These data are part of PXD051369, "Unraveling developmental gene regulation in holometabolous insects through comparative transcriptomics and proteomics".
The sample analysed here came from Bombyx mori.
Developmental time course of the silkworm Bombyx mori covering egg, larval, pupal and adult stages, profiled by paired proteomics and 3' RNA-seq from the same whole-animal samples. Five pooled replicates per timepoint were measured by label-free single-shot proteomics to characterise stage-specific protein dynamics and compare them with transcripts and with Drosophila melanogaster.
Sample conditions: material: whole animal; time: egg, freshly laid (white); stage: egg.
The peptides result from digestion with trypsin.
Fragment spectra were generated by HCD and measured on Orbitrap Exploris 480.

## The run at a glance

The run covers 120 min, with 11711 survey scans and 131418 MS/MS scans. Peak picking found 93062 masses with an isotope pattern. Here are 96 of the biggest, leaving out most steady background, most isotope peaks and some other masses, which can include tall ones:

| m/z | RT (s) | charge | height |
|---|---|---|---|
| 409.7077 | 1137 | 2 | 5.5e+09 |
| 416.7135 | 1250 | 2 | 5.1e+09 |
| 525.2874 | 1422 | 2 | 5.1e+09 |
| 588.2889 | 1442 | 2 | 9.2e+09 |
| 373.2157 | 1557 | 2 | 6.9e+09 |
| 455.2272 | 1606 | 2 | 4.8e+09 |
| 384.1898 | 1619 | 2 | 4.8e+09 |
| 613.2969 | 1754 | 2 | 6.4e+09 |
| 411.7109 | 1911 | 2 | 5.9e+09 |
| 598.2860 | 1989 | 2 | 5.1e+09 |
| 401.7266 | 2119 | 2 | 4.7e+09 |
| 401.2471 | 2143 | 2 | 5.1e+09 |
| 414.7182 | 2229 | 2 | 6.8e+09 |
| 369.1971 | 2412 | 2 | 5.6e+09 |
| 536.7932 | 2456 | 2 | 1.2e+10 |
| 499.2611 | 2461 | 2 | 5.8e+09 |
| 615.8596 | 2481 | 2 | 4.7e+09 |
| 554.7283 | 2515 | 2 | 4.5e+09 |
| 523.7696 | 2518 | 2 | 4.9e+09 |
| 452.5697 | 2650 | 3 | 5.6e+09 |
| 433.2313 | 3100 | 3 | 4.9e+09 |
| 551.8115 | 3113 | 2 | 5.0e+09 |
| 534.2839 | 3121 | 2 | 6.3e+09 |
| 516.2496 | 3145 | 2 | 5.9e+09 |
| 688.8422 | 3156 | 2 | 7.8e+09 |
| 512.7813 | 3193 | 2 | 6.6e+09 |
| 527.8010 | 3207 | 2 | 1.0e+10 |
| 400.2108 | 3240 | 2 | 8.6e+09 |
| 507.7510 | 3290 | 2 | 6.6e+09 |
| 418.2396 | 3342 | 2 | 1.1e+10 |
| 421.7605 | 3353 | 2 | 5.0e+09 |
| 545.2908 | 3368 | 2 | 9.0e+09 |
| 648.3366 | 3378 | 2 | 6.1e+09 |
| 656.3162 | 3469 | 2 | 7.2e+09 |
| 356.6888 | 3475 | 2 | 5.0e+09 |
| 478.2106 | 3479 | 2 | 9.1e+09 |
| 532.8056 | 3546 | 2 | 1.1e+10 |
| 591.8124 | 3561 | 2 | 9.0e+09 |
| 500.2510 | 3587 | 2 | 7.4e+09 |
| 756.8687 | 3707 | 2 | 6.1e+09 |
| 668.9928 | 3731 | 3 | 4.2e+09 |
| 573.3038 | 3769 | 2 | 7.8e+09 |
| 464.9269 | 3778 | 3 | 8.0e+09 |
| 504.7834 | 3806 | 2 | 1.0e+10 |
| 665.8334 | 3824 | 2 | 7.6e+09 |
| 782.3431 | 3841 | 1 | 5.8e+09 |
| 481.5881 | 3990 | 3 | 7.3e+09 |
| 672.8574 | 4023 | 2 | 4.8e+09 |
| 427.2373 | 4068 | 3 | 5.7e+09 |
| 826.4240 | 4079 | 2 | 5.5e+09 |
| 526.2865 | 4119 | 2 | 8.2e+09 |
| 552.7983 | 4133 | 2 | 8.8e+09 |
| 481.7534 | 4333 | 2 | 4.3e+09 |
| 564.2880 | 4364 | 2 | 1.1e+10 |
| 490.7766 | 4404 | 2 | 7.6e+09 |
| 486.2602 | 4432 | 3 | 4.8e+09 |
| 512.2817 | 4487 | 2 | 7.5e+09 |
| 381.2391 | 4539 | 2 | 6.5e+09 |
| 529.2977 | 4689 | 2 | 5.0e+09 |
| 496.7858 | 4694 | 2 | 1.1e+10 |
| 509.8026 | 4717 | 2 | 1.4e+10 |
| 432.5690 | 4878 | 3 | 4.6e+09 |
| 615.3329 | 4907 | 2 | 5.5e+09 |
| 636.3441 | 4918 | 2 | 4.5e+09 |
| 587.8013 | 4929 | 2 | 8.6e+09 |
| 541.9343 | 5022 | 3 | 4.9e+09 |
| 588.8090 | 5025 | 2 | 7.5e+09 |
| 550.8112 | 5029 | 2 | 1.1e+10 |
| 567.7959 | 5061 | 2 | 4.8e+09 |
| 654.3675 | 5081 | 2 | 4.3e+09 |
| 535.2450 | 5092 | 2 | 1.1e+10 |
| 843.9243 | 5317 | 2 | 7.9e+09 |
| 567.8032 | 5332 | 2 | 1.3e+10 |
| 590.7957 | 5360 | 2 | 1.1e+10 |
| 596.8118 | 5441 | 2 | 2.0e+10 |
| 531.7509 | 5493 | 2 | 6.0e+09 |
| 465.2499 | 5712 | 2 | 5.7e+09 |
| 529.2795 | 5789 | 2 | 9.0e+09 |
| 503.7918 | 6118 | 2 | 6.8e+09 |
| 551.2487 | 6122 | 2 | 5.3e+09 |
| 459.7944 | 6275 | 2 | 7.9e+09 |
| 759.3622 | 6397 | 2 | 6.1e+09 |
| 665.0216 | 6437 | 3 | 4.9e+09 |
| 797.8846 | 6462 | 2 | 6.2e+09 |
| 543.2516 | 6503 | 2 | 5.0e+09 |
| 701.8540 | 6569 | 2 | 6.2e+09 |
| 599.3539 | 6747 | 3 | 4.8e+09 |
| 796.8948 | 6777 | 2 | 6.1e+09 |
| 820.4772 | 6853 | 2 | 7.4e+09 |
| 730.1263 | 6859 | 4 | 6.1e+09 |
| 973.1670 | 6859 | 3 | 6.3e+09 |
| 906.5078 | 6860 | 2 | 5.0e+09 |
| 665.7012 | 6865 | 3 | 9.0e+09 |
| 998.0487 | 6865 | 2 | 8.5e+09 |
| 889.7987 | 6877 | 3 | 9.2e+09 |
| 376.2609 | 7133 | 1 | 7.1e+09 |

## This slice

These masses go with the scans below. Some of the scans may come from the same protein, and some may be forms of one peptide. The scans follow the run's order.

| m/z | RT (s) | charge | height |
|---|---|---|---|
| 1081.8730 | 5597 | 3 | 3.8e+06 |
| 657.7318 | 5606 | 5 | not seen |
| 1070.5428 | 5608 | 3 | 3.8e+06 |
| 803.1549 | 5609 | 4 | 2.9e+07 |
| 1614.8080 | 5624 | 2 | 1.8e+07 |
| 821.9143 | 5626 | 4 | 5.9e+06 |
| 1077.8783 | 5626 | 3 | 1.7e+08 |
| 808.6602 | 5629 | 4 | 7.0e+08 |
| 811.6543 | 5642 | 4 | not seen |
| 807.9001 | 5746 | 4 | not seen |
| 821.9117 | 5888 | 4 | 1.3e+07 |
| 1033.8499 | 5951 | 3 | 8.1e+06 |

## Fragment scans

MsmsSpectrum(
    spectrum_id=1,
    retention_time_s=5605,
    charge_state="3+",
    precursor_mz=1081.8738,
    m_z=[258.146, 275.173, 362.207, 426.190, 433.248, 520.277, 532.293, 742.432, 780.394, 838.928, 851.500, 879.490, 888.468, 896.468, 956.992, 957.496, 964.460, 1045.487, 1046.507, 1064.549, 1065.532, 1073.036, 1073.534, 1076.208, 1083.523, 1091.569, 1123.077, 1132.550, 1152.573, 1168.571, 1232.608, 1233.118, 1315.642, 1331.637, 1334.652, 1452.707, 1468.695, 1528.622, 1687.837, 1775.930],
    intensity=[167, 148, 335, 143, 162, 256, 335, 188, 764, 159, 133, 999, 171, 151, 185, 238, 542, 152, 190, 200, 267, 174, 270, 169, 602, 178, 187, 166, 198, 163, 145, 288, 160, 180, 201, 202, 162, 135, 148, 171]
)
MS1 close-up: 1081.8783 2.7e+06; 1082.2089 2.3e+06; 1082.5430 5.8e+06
Annotation:
275.173: y2 +QK
362.207: y3 +S
433.248: y4 +A
520.277: y5 +S
780.394: y7 +PY
1168.571: y10 +SVW[Oxidation]
1331.637: y11 +Y
1468.695: y12 +H
532.293: b4
742.432: b6 +PL
879.490: b7 +H
1091.569: b9 +PD
1334.652: b11 +QD
838.928: b14^2 +QTL
1775.930: b15 +V
888.468: b15^2
956.992: b16^2 +H
1232.608: b20^2
258.146: y2-17
964.460: y8-18
1073.036: b18-18^2
1073.534: b18-17^2
1123.077: b19-17^2
851.500: a7
1076.208: p-17^3
957.496: b16^2 isotope
1233.118: b20^2 isotope
Sequences that fit:
#1 FRVEPLHPDQDQTLVHYSVW[Oxidation]PYSASQK, 60%
#2 FRVEPLHPDQDQTLVH[Oxidation]YSVWPYSASQK, 10%
Source protein: Vitellogenin (VG, Q27309), if the peptide is right

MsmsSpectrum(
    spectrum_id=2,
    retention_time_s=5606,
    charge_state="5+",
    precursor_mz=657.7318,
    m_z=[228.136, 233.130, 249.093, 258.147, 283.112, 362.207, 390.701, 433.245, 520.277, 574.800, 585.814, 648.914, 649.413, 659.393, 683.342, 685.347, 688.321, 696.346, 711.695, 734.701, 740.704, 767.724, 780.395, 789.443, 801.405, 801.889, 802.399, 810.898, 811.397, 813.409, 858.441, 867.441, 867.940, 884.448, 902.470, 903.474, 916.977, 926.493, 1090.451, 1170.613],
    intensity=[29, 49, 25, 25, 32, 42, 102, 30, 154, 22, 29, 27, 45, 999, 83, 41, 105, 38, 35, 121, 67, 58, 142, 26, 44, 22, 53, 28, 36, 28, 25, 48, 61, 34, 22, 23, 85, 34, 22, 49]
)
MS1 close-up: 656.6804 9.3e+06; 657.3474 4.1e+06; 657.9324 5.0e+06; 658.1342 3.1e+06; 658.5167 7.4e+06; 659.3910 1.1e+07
Annotation:
362.207: y3 +SQK
433.245: y4 +A
520.277: y5 +S
683.342: y6 +Y
780.395: y7 +P
390.701: y7^2
574.800: b9^2
696.346: b11^2 +QD
810.898: b13^2 +QT
867.441: b14^2 +L
916.977: b15^2 +V
711.695: b17^3 +HY
740.704: b18^3 +S
258.147: y2-17
801.889: b13-18^2
858.441: b14-18^2
811.397: b13^2 isotope
867.940: b14^2 isotope
Sequences that fit:
#1 FRVEPLH[Carbamidomethyl]PDQDQTLVHYSVWPYSASQK, 20%
#2 [Carbamidomethyl]-FRVEPLHPDQDQTLVHYSVWPYSASQK, 5%
Source protein: Vitellogenin (VG, Q27309), if the peptide is right

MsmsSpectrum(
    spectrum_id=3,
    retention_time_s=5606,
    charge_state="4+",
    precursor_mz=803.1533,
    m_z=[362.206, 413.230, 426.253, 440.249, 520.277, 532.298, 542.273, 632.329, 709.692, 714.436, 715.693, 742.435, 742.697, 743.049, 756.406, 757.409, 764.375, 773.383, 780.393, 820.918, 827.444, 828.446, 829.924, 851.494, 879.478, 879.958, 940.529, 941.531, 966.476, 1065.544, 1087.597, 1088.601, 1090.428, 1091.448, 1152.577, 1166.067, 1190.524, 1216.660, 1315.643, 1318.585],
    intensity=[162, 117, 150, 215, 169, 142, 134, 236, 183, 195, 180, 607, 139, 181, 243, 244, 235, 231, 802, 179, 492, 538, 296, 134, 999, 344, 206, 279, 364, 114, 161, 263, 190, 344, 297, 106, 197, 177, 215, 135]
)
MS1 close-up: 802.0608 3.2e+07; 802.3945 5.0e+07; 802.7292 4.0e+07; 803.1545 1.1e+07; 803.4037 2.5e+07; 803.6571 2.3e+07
Annotation:
362.206: y3 +SQK
520.277: y5 +SA
780.393: y7 +PY
966.476: y8 +W
1065.544: y9 +V
1152.577: y10 +S
1315.643: y11 +Y
1166.067: y20^2
532.298: b4
742.435: b6 +PL
440.249: b7^2 +H
773.383: b13^2
829.924: b14^2 +L
632.329: b16^3 +VH
715.693: b18^3 +YS
764.375: b13-18^2
820.918: b14-18^2
714.436: a6
Sequences that fit:
#1 FRVEPLHPDQD[Dehydrated]QTLVHYSVWPYSASQK, 15%
#2 FRVEPLHPD[Dehydrated]QDQTLVHYSVWPYSASQK, 15%
#3 FRVEPLHPDQDQT[Dehydrated]LVHYSVWPYSASQK, 10%
Source protein: Vitellogenin (VG, Q27309), if the peptide is right

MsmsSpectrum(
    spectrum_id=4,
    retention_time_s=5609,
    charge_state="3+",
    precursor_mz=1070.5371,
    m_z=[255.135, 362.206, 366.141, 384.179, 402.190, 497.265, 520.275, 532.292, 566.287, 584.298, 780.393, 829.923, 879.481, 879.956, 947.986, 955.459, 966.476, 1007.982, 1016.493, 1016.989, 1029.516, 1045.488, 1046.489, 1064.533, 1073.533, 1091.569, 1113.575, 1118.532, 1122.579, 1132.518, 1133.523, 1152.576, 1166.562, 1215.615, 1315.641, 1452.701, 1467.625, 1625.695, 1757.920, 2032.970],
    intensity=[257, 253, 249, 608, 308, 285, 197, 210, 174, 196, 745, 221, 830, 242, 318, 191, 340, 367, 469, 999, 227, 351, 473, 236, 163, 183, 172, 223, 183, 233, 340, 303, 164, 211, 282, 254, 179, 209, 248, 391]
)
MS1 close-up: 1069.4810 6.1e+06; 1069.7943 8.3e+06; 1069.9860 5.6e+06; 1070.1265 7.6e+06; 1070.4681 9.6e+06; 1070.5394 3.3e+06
Annotation:
362.206: y3 +SQK
520.275: y5 +SA
780.393: y7 +PY
966.476: y8 +W
1152.576: y10 +SV
1315.641: y11 +Y
1452.701: y12 +H
532.292: b4
879.481: b7 +PLH
1091.569: b9 +PD
829.923: b14^2
1757.920: b15 +V
947.986: b16^2 +H
1029.516: b17^2 +Y
1122.579: b19^2 +SV
1215.615: b20^2 +W
1113.575: b19-18^2
1064.533: p-18^3
Sequences that fit:
#1 FRVEPLHPDQD[Dehydrated]QTLVHYSVWPYSASQK, 20%
#2 FRVEPLHPDQDQT[Dehydrated]LVHYSVWPYSASQK, 15%
Source protein: Vitellogenin (VG, Q27309), if the peptide is right

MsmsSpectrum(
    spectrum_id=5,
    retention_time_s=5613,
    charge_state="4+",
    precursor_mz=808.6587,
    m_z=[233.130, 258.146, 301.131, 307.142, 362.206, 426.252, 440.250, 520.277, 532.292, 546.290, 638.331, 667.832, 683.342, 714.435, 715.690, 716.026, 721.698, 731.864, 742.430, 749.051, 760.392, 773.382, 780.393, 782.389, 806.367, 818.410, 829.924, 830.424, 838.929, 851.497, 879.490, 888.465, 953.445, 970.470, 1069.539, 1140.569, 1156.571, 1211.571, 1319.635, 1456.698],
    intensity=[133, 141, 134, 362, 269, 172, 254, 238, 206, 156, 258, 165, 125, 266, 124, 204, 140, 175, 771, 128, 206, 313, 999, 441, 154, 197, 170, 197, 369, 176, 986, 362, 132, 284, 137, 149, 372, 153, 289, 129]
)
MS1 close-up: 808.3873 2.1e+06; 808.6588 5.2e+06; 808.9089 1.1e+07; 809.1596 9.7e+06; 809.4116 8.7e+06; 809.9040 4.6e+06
Annotation:
362.206: y3 +SQK
520.277: y5 +SA
683.342: y6 +Y
780.393: y7 +P
970.470: y8 +W[Trp->Kynurenin]
1069.539: y9 +V
1156.571: y10 +S
1319.635: y11 +Y
1456.698: y12 +H
532.292: b4
742.430: b6 +PL
879.490: b7 +H
440.250: b7^2
546.290: b9^2 +PD
667.832: b11^2 +QD
731.864: b12^2 +Q
782.389: b13^2 +T
838.929: b14^2 +L
888.465: b15^2 +V
638.331: b16^3 +H
721.698: b18^3 +YS
258.146: y2-17
953.445: y8-17
773.382: b13-18^2
829.924: b14-18^2
830.424: b14-17^2
714.435: a6
851.497: a7
301.131: int HY
Sequences that fit:
#1 FRVEPLHPDQDQTLVHYSVW[Trp->Kynurenin]PYSASQK, 90%
Source protein: Vitellogenin (VG, Q27309)

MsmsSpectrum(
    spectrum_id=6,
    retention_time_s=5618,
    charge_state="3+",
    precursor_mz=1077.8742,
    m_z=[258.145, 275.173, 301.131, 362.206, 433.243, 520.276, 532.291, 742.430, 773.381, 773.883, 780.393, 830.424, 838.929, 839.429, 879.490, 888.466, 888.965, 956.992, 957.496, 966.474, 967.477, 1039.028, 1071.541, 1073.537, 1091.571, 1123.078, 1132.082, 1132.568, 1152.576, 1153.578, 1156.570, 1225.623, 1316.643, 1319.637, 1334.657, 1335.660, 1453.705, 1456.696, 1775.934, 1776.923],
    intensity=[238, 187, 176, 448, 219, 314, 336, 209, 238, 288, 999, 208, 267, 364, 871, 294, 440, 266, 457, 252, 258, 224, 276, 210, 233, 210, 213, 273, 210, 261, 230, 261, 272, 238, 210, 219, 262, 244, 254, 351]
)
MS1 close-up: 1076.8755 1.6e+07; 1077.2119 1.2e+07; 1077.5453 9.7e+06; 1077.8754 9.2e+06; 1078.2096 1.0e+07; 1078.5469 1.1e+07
Same neutral mass and time as scan 5, whose b14^2, b15^2, y3, y5, y7, y10, y11 and y12 are here too. So it is probably the same peptide, although on its own this scan gives no match.
Annotation: -
Sequences that fit: no reliable match

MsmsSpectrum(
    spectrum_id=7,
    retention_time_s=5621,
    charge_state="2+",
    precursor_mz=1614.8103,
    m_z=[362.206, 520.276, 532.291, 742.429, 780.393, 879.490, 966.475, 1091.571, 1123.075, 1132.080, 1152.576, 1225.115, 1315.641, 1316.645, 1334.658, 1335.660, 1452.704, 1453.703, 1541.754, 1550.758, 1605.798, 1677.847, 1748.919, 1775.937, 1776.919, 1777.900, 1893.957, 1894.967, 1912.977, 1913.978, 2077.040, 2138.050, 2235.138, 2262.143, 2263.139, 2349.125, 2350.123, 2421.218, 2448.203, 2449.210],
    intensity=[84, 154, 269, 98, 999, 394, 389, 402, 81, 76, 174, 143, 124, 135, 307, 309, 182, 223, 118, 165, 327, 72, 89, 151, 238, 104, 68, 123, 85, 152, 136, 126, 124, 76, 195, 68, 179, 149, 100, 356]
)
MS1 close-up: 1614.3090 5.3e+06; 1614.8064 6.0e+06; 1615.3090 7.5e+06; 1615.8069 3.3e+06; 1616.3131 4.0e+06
Compared with scan 5, this peptide measures about 3.00 Da lighter. The peaks in common include scan 5's b4, b6, b7, y3, y5 and y7.
Annotation:
362.206: y3 +SQK
520.276: y5 +SA
780.393: y7 +PY
966.475: y8 +W
1152.576: y10 +SV
1315.641: y11 +Y
1452.704: y12 +H
1894.967: y16
2138.050: y18 +QD
2350.123: y20 +PD
532.291: b4
742.429: b6 +PL
879.490: b7 +H
1091.571: b9 +PD
1334.658: b11 +QD
1677.847: b14 +Q[Deamidated]TL
1776.919: b15 +V
1913.978: b16 +H
2077.040: b17 +Y
2263.139: b19 +SV
1132.080: b19^2
2449.210: b20 +W
1225.115: b20^2
1541.754: b26^2
1316.645: b11-18
1123.075: b19-18^2
1748.919: a15
2235.138: a19
2421.218: a20
1605.798: p-18^2
1335.660: b11 isotope
1453.703: y12 isotope
Sequences that fit:
#1 FRVEPLHPDQDQ[Deamidated]TLVHYSVWPYSASQK, 65%
#2 FRVEPLHPDQ[Deamidated]DQTLVHYSVWPYSASQK, 20%
Source protein: Vitellogenin (VG, Q27309)

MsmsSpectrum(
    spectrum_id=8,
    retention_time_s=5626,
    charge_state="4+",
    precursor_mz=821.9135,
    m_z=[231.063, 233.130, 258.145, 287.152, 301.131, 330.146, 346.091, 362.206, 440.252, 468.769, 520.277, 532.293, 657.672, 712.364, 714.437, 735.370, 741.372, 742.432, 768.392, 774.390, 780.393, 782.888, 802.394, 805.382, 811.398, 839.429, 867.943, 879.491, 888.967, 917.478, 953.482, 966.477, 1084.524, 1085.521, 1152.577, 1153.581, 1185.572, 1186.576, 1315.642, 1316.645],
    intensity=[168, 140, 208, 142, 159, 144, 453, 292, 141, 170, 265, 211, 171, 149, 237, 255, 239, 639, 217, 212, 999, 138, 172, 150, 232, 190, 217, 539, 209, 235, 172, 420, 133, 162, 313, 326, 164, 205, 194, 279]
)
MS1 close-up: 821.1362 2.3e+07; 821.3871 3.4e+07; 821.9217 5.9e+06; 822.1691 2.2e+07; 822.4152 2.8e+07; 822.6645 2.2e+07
Annotation:
362.206: y3 +SQK
520.277: y5 +SA
780.393: y7 +PY
966.477: y8 +W
1152.577: y10 +SV
1315.642: y11 +Y
532.293: b4
742.432: b6 +PL
879.491: b7 +H
440.252: b7^2
258.145: y2-17
287.152: b2-17
1316.645: b11-18
714.437: a6
1153.581: y10 isotope
Sequences that fit:
#1 FRVEPLHPDQDQTLVH[Carbamidomethyl]YSVWPYSASQK, 25%
#2 FRVEPLHPDQD[Carbamidomethyl]QTLVHYSVWPYSASQK, 5%
#3 FRVEPLHPD[Carbamidomethyl]QDQTLVHYSVWPYSASQK, 5%
Source protein: Vitellogenin (VG, Q27309), if the peptide is right

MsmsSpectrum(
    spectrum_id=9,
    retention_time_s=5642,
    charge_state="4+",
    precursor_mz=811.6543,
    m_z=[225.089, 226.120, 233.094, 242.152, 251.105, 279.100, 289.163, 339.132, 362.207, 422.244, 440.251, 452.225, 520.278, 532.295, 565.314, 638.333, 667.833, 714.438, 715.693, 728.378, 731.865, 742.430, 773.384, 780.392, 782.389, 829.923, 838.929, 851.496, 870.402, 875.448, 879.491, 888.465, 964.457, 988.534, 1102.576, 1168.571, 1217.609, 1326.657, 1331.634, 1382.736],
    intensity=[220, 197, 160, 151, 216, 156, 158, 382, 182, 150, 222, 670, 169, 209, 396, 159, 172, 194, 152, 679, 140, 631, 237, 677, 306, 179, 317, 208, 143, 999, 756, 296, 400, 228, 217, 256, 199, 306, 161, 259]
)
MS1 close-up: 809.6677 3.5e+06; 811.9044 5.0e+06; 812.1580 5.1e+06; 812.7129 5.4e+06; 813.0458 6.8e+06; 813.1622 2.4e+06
Against scan 5, the neutral mass is about 11.98 Da heavier. The peaks in common include scan 5's b12^2, b13^2, b14^2, b15^2, b16^3, y3, y5 and y7. Moved by the same mass: that scan's y10 to 1168.571, y11 to 1331.634.
Annotation:
362.207: y3 +SQK
520.278: y5 +SA
780.392: y7 +PY
1168.571: y10 +SVW[Oxidation]
1331.634: y11 +Y
532.295: b4
742.430: b6 +PL
879.491: b7 +H
440.251: b7^2
667.833: b11^2
731.865: b12^2 +Q
782.389: b13^2 +T
838.929: b14^2 +L
888.465: b15^2 +V
638.333: b16^3 +H
964.457: y8-18
773.384: b13-18^2
829.923: b14-18^2
714.438: a6
851.496: a7
233.094: int YS-18
251.105: int YS
Sequences that fit:
#1 FRVEPLHPDQDQTLVHYSVW[Oxidation]PYSASQK, 70%
Source protein: Vitellogenin (VG, Q27309), if the peptide is right

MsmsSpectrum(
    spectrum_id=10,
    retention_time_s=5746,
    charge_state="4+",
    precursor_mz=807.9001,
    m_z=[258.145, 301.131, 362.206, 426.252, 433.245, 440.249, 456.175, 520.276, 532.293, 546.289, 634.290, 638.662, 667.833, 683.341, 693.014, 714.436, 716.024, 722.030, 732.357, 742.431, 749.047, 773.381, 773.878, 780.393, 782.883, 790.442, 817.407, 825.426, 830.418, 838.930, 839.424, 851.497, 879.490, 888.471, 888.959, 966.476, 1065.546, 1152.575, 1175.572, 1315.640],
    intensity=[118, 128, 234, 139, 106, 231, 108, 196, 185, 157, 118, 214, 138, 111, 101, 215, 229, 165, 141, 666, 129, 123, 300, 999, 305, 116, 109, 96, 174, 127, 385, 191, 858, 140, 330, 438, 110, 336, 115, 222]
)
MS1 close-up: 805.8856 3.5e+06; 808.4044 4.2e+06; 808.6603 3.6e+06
Compared with scan 5, this peptide measures about 3.03 Da lighter. Shared peaks include scan 5's b7, b7^2, b9^2, b11^2, y3, y5, y6 and y7.
Annotation:
362.206: y3 +SQK
433.245: y4 +A
520.276: y5 +S
683.341: y6 +Y
780.393: y7 +P
966.476: y8 +W
1065.546: y9 +V
1152.575: y10 +S
1315.640: y11 +Y
1175.572: y20^2
532.293: b4
742.431: b6 +PL
879.490: b7 +H
440.249: b7^2
546.289: b9^2 +PD
667.833: b11^2 +QD
732.357: b12^2 +Q[Deamidated]
782.883: b13^2 +T
839.424: b14^2 +L
888.959: b15^2 +V
638.662: b16^3 +H
693.014: b17^3 +Y
722.030: b18^3 +S
258.145: y2-17
773.878: b13-18^2
830.418: b14-18^2
714.436: a6
851.497: a7
301.131: int HY
456.175: int PDQD
634.290: int PYSASQ
Sequences that fit:
#1 FRVEPLHPDQDQ[Deamidated]TLVHYSVWPYSASQK, 90%
#2 FRVEPLHPDQ[Deamidated]DQTLVHYSVWPYSASQK, 5%
Source protein: Vitellogenin (VG, Q27309)

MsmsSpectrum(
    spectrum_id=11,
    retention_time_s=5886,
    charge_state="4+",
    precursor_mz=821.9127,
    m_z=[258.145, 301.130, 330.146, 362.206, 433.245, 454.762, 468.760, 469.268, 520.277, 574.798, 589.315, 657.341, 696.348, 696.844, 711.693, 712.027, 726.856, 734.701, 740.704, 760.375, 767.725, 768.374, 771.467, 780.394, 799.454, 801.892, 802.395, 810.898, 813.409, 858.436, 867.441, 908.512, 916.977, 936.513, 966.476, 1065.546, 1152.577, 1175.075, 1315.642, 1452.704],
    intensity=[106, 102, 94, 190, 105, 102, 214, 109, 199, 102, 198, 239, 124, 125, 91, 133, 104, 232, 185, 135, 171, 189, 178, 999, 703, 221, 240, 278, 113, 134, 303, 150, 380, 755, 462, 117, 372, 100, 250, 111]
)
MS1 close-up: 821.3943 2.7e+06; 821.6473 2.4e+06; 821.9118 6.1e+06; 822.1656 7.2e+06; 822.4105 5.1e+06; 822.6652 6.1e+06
Annotation:
362.206: y3 +SQK
433.245: y4 +A
520.277: y5 +S
780.394: y7 +PY
966.476: y8 +W
1065.546: y9 +V
1152.577: y10 +S
1315.642: y11 +Y
1452.704: y12 +H
726.856: y12^2
1175.075: y20^2
589.315: b4
799.454: b6 +PL
936.513: b7 +H
468.760: b7^2
574.798: b9^2 +PD
696.348: b11^2 +QD
760.375: b12^2 +Q
810.898: b13^2 +T
867.441: b14^2 +L
916.977: b15^2 +V
657.341: b16^3 +H
711.693: b17^3 +Y
740.704: b18^3 +S
258.145: y2-17
801.892: b13-18^2
858.436: b14-18^2
908.512: a7
301.130: int HY
696.844: b11^2 isotope
712.027: b17^3 isotope
802.395: b13-18^2 isotope
Sequences that fit:
#1 [Carbamidomethyl]-FRVEPLHPDQDQTLVHYSVWPYSASQK, 45%
#2 FRVE[Carbamidomethyl]PLHPDQDQTLVHYSVWPYSASQK, 20%
Source protein: Vitellogenin (VG, Q27309), if the peptide is right

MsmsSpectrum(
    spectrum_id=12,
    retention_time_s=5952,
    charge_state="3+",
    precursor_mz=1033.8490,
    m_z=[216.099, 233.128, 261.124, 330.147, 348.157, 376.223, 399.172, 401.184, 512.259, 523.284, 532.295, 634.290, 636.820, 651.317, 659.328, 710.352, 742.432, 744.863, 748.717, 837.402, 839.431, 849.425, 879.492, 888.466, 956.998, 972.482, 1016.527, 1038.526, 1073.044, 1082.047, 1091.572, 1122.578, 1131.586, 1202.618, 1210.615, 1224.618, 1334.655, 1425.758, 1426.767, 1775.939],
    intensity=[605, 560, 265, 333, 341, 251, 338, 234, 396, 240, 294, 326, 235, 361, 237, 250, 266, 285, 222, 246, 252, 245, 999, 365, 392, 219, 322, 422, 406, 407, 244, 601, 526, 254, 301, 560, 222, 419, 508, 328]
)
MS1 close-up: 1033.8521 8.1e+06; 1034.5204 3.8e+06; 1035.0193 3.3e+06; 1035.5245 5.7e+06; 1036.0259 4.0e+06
Compared with scan 10, the neutral mass is about 129.05 Da lighter. Recurring here: scan 10's b4, b6 and b7.
Annotation:
532.295: b4
742.432: b6 +PL
879.492: b7 +H
1091.572: b9 +PD
1334.655: b11 +QD
1775.939: b15
888.466: b15^2
956.998: b16^2 +H
1038.526: b17^2 +Y
1082.047: b18^2 +S
1131.586: b19^2 +V
1224.618: b20^2 +W
216.099: y2-18
634.290: y6-18
1202.618: b10-17
659.328: b11-17^2
1073.044: b18-18^2
1122.578: b19-18^2
233.128: int PY-28
261.124: int PY
330.147: int PYS-18
348.157: int PYS
Sequences that fit:
#1 FRVEPLHPDQDQTLVHYSVWPYSASQ, 90%
Source protein: Vitellogenin (VG, Q27309)

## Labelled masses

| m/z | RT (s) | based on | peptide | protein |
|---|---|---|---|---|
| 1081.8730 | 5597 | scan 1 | FRVEPLHPDQDQTLVHYSVW[Oxidation]PYSASQK (uncertain) | VG, if the peptide is right |
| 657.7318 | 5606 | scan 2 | FRVEPLH[Carbamidomethyl]PDQDQTLVHYSVWPYSASQK (only a guess) | VG, if the peptide is right |
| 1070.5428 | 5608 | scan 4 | FRVEPLHPDQD[Dehydrated]QTLVHYSVWPYSASQK (only a guess) | VG, if the peptide is right |
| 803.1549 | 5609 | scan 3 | FRVEPLHPDQD[Dehydrated]QTLVHYSVWPYSASQK (only a guess) | VG, if the peptide is right |
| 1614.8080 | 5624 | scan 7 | FRVEPLHPDQDQ[Deamidated]TLVHYSVWPYSASQK (site uncertain) | VG |
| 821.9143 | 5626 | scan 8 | FRVEPLHPDQDQTLVH[Carbamidomethyl]YSVWPYSASQK (only a guess) | VG, if the peptide is right |
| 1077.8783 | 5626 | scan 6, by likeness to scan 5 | FRVEPLHPDQDQTLVHYSVW[Trp->Kynurenin]PYSASQK | VG |
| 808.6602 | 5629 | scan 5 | FRVEPLHPDQDQTLVHYSVW[Trp->Kynurenin]PYSASQK | VG |
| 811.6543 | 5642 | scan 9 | FRVEPLHPDQDQTLVHYSVW[Oxidation]PYSASQK (uncertain) | VG, if the peptide is right |
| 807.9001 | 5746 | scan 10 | FRVEPLHPDQDQ[Deamidated]TLVHYSVWPYSASQK (site uncertain) | VG |
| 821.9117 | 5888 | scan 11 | [Carbamidomethyl]-FRVEPLHPDQDQTLVHYSVWPYSASQK (only a guess) | VG, if the peptide is right |
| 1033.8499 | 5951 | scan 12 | FRVEPLHPDQDQTLVHYSVWPYSASQ | VG |

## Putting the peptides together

- Scans 5, 7, 10 and 12: 2 peptides of Vitellogenin (VG, Q27309). These scans cover residues 1031-1057 of its 1782 residues. Scans 1, 2, 3, 4, 8, 9 and 11 may belong here too.